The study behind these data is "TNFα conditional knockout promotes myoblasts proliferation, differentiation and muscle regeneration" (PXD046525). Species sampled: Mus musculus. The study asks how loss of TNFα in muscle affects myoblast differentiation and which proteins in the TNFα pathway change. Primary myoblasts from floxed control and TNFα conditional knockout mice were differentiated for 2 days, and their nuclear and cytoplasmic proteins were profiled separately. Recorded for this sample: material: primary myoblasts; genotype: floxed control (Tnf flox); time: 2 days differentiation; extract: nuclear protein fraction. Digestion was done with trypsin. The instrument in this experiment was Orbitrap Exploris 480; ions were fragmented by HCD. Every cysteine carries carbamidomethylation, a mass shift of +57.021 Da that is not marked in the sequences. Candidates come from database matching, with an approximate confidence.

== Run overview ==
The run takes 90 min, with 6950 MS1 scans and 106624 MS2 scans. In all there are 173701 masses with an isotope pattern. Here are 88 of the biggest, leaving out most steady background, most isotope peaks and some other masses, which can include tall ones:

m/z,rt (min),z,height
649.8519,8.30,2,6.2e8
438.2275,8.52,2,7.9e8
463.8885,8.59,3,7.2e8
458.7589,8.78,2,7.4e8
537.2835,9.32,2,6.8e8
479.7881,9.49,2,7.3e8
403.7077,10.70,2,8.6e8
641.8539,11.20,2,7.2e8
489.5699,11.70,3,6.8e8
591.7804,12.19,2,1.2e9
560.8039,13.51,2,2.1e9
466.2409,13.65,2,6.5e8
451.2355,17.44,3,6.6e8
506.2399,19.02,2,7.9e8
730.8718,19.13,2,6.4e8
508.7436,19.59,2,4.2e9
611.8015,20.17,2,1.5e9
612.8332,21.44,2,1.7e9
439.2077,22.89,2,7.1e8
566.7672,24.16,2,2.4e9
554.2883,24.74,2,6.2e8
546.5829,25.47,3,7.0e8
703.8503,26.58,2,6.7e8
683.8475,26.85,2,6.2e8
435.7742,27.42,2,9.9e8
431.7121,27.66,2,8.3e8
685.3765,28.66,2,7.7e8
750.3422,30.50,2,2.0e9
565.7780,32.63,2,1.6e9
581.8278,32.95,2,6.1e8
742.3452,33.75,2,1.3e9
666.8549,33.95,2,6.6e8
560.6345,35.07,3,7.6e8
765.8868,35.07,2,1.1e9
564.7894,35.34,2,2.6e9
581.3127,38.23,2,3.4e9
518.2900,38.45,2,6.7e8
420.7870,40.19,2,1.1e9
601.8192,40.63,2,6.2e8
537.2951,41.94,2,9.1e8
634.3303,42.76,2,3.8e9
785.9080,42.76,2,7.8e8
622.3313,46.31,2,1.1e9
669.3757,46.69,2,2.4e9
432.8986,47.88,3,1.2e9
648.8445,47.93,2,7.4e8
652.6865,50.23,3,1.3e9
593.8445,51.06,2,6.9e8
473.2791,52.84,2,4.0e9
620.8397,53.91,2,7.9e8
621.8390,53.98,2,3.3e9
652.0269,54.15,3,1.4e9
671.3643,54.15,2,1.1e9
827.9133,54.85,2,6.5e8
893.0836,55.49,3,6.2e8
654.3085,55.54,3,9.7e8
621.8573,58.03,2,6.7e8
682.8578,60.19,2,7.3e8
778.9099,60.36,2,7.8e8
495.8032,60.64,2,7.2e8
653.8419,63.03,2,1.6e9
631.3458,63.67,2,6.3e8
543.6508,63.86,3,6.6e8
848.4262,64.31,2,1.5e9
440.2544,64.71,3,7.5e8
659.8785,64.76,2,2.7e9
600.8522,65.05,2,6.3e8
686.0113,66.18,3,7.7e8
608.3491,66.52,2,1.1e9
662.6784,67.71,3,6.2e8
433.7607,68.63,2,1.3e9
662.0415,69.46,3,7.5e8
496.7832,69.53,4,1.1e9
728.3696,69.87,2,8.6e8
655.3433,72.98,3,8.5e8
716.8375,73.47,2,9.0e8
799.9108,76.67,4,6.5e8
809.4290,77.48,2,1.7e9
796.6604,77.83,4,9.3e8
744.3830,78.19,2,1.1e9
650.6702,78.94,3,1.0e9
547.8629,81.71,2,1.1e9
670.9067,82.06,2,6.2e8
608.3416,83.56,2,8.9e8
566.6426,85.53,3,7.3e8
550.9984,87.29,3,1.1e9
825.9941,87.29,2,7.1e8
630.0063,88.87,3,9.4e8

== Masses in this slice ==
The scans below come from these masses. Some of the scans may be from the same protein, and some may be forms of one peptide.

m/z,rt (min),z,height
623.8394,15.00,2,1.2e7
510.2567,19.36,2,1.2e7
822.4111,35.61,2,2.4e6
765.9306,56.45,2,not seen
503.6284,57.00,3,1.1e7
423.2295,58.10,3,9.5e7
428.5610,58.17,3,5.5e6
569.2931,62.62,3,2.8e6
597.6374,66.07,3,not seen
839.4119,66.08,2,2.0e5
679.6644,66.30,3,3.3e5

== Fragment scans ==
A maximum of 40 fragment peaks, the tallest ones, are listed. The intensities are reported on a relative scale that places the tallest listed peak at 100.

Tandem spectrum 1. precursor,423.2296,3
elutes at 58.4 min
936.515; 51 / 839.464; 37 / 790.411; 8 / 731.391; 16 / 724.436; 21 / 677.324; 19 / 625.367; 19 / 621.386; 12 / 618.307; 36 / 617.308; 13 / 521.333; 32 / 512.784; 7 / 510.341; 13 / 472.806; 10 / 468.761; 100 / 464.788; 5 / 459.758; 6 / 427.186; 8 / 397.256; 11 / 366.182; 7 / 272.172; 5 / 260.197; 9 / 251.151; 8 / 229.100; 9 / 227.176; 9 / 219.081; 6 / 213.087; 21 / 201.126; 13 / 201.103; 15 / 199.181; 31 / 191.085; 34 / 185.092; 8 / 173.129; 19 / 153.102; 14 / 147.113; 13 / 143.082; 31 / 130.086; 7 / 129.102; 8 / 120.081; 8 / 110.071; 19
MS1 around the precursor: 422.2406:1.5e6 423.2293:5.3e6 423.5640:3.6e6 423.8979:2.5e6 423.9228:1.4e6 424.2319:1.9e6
Candidate peptides:
  ISMPDVDLHIK (50%)
  ISMPDVDLHLK (50%)
These differ only by I and L, which have the same mass.
Interpreted peaks (best match): {"immonium H": 110.071, "y1-H2O": 129.102, "y1-NH3": 130.086, "y1": 147.113, "a2": 173.129, "internal PD-CO": 185.092, "internal SM-CO": 191.085, "b2": 201.126, "internal PD": 213.087, "internal SM": 219.081, "internal MP": 229.100, "internal LH": 251.151, "y2": 260.197, "y3": 397.256, "y8-H2O^2": 459.758, "y8^2": 468.761, "y4": 510.341, "y5": 625.367, "internal PDVDLH": 677.324, "y6": 724.436, "y7": 839.464, "y8": 936.515}

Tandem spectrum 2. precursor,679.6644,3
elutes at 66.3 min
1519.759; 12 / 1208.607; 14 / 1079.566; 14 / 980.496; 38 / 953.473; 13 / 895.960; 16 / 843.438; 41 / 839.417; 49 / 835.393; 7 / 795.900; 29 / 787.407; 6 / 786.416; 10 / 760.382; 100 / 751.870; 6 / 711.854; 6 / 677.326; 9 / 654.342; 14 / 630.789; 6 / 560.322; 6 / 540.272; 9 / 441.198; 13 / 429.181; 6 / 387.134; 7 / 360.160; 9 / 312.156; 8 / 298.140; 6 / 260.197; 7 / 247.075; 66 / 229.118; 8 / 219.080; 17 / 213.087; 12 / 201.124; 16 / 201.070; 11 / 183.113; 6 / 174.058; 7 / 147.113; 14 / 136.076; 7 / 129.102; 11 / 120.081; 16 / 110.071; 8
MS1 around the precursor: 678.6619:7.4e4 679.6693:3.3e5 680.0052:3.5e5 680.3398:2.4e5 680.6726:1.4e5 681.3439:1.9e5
Candidate peptides:
  MDISAPDVEVHGPEWNLK (99%)
Interpreted peaks: {"immonium H": 110.071, "y1-H2O": 129.102, "y1": 147.113, "internal IS-H2O": 183.113, "internal IS": 201.124, "internal PD": 213.087, "a2": 219.080, "internal DI": 229.118, "b2": 247.075, "y2": 260.197, "internal PDV": 312.156, "b3": 360.160, "b4-H2O": 429.181, "internal PDVE": 441.198, "y4": 560.322, "y11^2": 654.342, "internal PDVEVH": 677.326, "y12^2": 711.854, "y13-NH3^2": 751.870, "y13^2": 760.382, "y6": 786.416, "y14^2": 795.900, "y15^2": 839.417, "y7": 843.438, "y16^2": 895.960, "y17^2": 953.473, "y8": 980.496, "y9": 1079.566, "y10": 1208.607, "y13": 1519.759}

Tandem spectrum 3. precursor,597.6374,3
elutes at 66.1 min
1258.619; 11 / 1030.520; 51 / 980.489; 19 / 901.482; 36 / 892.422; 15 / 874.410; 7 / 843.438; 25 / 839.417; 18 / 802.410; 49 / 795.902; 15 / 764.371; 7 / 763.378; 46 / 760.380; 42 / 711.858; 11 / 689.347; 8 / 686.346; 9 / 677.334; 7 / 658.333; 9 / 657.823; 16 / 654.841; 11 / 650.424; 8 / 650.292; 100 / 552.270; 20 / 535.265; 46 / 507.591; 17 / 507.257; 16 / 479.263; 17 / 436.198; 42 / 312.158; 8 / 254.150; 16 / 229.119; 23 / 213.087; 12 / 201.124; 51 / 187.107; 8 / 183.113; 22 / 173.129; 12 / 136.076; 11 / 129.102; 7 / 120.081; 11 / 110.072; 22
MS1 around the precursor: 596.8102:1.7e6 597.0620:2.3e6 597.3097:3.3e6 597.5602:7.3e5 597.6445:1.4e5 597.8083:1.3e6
Compared with scan 2, the neutral mass is about 246.08 Da lighter. Shared peaks include that scan's y7, y8, y12^2, y13^2, y14^2 and y15^2.
Candidate peptides:
  ISAPDVEVHGPEWNLK (90%)
Interpreted peaks: {"immonium H": 110.072, "y1-H2O": 129.102, "a2": 173.129, "b2-H2O": 183.113, "b2": 201.124, "b3-H2O": 254.150, "internal PDV": 312.158, "y13^3": 507.257, "y13^3 13C": 507.591, "y12^2": 711.858, "y13^2": 760.380, "y14^2": 795.902, "y15^2": 839.417, "y7": 843.438, "y8": 980.489}

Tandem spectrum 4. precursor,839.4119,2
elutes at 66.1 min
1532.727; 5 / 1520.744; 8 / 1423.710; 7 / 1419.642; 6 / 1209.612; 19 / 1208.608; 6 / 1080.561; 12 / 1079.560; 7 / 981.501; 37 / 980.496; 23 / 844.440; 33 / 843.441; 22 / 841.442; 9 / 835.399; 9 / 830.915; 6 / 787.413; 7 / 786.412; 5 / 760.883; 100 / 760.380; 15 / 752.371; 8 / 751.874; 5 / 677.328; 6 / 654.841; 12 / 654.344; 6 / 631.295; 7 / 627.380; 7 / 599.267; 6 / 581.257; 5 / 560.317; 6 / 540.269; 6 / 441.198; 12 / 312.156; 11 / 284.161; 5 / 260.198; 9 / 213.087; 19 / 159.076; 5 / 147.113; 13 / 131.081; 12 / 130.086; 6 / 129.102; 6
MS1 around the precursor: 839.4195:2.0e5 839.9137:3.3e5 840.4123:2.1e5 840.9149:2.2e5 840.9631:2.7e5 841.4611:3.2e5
Against scan 3, this peptide measures about 113.08 Da lighter. Shared peaks include that scan's y7, y8 and y13^2.
Candidate peptides:
  SAPDVEVHGPEWNLK (90%)
Interpreted peaks: {"y1-H2O": 129.102, "y1-NH3": 130.086, "a2": 131.081, "y1": 147.113, "b2": 159.076, "y2": 260.198, "internal PDV": 312.156, "internal PDVE": 441.198, "internal PDVEV": 540.269, "y4": 560.317, "b6-H2O": 581.257, "b6": 599.267, "y11^2": 654.344, "internal PDVEVH": 677.328, "y13-NH3^2": 751.874, "y13-NH3^2 13C": 752.371, "y13^2": 760.380, "y6": 786.412, "p-NH3^2": 830.915, "b8": 835.399, "y7": 843.441, "y8": 980.496, "y9": 1079.560, "y10": 1208.608}

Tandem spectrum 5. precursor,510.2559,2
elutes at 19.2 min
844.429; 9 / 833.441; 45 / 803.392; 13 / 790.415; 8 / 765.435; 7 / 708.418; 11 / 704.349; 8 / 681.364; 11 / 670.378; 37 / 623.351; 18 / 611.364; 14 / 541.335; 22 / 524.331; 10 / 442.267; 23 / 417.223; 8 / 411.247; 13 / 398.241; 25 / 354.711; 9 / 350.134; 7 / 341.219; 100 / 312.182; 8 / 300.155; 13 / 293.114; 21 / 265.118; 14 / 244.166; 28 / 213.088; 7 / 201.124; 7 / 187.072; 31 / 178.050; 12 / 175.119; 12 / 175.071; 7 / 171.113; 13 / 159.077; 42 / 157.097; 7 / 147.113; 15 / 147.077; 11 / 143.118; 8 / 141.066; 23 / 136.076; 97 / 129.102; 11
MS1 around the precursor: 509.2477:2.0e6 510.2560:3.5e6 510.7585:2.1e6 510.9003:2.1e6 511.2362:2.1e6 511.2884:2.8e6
Candidate peptides:
  GEYEVTPPK (99%)
Interpreted peaks: {"y1-H2O": 129.102, "immonium Y": 136.076, "y1": 147.113, "a2": 159.077, "b2": 187.072, "internal VT": 201.124, "y2": 244.166, "internal EY-CO": 265.118, "internal EY": 293.114, "y3": 341.219, "b3": 350.134, "y7^2": 417.223, "y4": 442.267, "y5": 541.335, "y6": 670.378, "y7": 833.441}

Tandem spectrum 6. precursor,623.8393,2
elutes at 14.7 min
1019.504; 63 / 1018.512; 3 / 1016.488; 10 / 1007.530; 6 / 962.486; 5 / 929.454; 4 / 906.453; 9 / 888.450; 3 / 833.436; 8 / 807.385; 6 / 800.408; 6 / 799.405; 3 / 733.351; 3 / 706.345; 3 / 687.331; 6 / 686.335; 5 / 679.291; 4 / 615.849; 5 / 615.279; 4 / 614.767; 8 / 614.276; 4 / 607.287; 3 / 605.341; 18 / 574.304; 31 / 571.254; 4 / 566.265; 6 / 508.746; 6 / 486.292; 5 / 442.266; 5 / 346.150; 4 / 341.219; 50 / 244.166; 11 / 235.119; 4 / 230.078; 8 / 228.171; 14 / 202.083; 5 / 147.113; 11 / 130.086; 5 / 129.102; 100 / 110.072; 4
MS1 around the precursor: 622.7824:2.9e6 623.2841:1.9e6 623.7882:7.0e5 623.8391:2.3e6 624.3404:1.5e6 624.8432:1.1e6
Relative to scan 5, this peptide measures about 227.17 Da heavier. The peaks in common include scan 5's y1, y2, y3, y4 and y7.
Candidate peptides:
  VKGEYEVTPPK (99%)
Interpreted peaks: {"y1-H2O": 129.102, "y1-NH3": 130.086, "y1": 147.113, "b2": 228.171, "y2": 244.166, "y3": 341.219, "y4": 442.266, "y10^2": 574.304, "b6": 706.345, "y7": 833.436, "b8-H2O": 888.450, "b8": 906.453, "y8": 962.486, "y9": 1019.504}

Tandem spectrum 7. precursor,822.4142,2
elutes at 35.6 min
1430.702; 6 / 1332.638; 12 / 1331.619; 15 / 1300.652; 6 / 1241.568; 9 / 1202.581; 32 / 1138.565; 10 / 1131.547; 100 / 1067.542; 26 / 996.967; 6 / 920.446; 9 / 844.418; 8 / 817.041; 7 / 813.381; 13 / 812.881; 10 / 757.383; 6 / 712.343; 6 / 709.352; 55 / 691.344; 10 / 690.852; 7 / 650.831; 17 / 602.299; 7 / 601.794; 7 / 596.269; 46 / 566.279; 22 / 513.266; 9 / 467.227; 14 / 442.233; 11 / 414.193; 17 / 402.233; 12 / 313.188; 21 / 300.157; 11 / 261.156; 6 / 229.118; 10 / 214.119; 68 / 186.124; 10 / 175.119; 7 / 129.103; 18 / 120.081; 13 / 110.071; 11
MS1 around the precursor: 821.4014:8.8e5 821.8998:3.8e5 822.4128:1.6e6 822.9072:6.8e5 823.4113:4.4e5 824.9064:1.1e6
Candidate peptides:
  VNVEAPNVNM[Oxidation]EGLGGK (90%)
Interpreted peaks: {"y1-H2O": 129.103, "a2": 186.124, "b2": 214.119, "internal VE": 229.118, "y3": 261.156, "internal VEA": 300.157, "b3": 313.188, "b4": 442.233, "b5": 513.266, "y11^2": 566.279, "y12^2": 601.794, "y12^2 13C": 602.299, "y8-CH4SO": 757.383, "y9": 920.446, "y11-CH4SO": 1067.542, "y11": 1131.547, "y12": 1202.581, "y13": 1331.619, "y14": 1430.702}

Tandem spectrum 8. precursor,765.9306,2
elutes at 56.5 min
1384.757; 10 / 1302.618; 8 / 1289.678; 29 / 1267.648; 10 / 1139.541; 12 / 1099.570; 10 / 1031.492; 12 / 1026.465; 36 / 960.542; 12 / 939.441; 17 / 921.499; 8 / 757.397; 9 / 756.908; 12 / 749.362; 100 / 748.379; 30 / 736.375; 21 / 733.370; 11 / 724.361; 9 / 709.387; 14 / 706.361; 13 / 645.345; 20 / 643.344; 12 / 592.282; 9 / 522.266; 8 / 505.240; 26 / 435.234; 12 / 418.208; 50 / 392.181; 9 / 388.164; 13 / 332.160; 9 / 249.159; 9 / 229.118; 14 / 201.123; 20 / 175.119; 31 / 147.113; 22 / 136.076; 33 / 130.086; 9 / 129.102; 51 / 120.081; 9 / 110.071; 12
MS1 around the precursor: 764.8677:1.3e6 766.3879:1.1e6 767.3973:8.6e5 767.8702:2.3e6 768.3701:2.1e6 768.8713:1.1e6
Candidate peptides:
  LKGPDINLPEVSVK with a sodium ion in place of a proton (+21.982 Da); the site is not settled (40%)
Interpreted peaks: {"y1-H2O": 129.102, "y1-NH3": 130.086, "y1": 147.113, "b12^2": 643.344, "y12^2": 645.345, "y13^2": 709.387, "b10": 1099.570, "b12-H2O": 1267.648, "y12": 1289.678, "b13": 1384.757}

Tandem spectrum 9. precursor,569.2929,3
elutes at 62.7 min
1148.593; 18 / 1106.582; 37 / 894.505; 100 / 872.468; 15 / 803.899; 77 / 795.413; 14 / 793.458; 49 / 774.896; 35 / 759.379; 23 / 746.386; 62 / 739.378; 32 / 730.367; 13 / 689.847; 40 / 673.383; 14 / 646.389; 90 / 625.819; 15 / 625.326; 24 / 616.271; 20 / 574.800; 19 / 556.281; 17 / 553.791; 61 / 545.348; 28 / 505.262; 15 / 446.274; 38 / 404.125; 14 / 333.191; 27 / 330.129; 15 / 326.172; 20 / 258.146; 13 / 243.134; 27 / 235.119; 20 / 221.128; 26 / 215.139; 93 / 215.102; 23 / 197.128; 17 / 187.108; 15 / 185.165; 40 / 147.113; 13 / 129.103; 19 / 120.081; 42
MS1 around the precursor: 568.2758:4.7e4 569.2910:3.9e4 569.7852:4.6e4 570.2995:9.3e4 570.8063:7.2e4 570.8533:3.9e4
Candidate peptides:
  VDIETPNLEGTLTGPK with a sodium ion in place of a proton (+21.982 Da) (unlocalised) (40%)
Interpreted peaks: {"y1-H2O": 129.103, "y1": 147.113, "a2": 187.108, "b2": 215.102, "y11^2": 574.800, "y12^2": 625.326, "y7": 673.383, "y13^2": 689.847, "y14^2": 746.386, "y15^2": 803.899, "y11": 1148.593}

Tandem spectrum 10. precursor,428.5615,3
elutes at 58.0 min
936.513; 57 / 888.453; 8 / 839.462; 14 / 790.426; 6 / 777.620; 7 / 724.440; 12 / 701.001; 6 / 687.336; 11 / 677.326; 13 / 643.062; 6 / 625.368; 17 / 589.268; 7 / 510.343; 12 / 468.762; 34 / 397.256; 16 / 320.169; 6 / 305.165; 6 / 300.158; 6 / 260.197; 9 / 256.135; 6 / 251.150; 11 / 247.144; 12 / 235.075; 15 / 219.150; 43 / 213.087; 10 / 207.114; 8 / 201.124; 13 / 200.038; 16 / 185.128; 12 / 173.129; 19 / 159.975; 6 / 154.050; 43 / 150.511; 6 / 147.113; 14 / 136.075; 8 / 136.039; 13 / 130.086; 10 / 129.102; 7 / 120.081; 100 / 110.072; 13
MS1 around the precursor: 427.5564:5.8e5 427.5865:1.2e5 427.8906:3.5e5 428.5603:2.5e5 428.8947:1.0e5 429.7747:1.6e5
Candidate peptides:
  ISM[Oxidation]PDVDLHIK (50%)
  ISM[Oxidation]PDVDLHLK (50%)
These differ only by I and L, which have the same mass.
Interpreted peaks (best match): {"immonium H": 110.072, "y1-H2O": 129.102, "y1-NH3": 130.086, "y1": 147.113, "a2": 173.129, "b2": 201.124, "y2": 260.197, "a3": 320.169, "y3": 397.256, "y8^2": 468.762, "y4": 510.343, "y5": 625.368, "internal PDVDLH": 677.326, "y6": 724.440, "y7": 839.462, "y8": 936.513}

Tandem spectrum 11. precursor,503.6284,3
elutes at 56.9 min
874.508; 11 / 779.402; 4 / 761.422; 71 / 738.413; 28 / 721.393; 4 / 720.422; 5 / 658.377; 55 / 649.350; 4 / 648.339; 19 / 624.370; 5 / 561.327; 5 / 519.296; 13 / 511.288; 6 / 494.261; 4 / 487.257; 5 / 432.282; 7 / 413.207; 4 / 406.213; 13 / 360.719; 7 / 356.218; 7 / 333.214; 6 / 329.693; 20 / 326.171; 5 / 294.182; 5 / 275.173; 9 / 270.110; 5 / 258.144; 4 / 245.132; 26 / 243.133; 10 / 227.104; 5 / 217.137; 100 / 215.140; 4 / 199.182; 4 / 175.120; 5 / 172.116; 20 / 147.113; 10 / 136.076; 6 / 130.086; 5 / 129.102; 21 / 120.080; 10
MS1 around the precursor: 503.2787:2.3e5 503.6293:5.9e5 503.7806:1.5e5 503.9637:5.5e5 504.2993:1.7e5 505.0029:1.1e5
Candidate peptides:
  LKGPDINLPEVSVK (99%)
Interpreted peaks: {"y1-H2O": 129.102, "y1-NH3": 130.086, "y1": 147.113, "internal GPD": 270.110, "internal PDI": 326.171, "y6^2": 329.693, "y3": 333.214, "internal PEVS": 413.207, "y4": 432.282, "b5-NH3": 494.261, "b5": 511.288, "y5": 561.327, "b6": 624.370, "y6": 658.377, "b7-NH3": 721.393, "b7": 738.413}
Likely interfering peptide: MILEIMQK [z=2] - b2 245.132, y2 275.173, y3 406.213, b4 487.257, y4 519.296, y5 648.339, y6 761.422, y7 874.508

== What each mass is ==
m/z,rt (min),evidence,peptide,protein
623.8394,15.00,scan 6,VKGEYEVTPPK,Ahnak
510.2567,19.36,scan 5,GEYEVTPPK,Ahnak
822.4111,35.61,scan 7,VNVEAPNVNM[Oxidation]EGLGGK,Ahnak
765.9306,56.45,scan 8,LKGPDINLPEVSVK + a sodium ion in place of a proton (+21.982 Da) (site open) (only a guess),"Ahnak, if the peptide is right"
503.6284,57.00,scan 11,LKGPDINLPEVSVK,Ahnak
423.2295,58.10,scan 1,ISMPDVDLHIK (I or L uncertain),Ahnak
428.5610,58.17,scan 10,ISM[Oxidation]PDVDLHIK (I or L uncertain),Ahnak
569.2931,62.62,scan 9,"VDIETPNLEGTLTGPK and a sodium ion in place of a proton (+21.982 Da), position not fixed by the fragments (only a guess)","Ahnak, if the peptide is right"
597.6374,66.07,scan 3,ISAPDVEVHGPEWNLK,Ahnak
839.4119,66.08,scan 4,SAPDVEVHGPEWNLK,Ahnak
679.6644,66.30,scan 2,MDISAPDVEVHGPEWNLK,Ahnak

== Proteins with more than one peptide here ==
- Scans 1, 2, 3, 4, 5, 6, 7, 10 and 11: 8 peptides of AHNAK nucleoprotein (Ahnak, E9Q616). These scans cover residues 616-633, 665-694, 698-708 and 712-722 of its 5656 residues. Scans 8 and 9 may belong here too.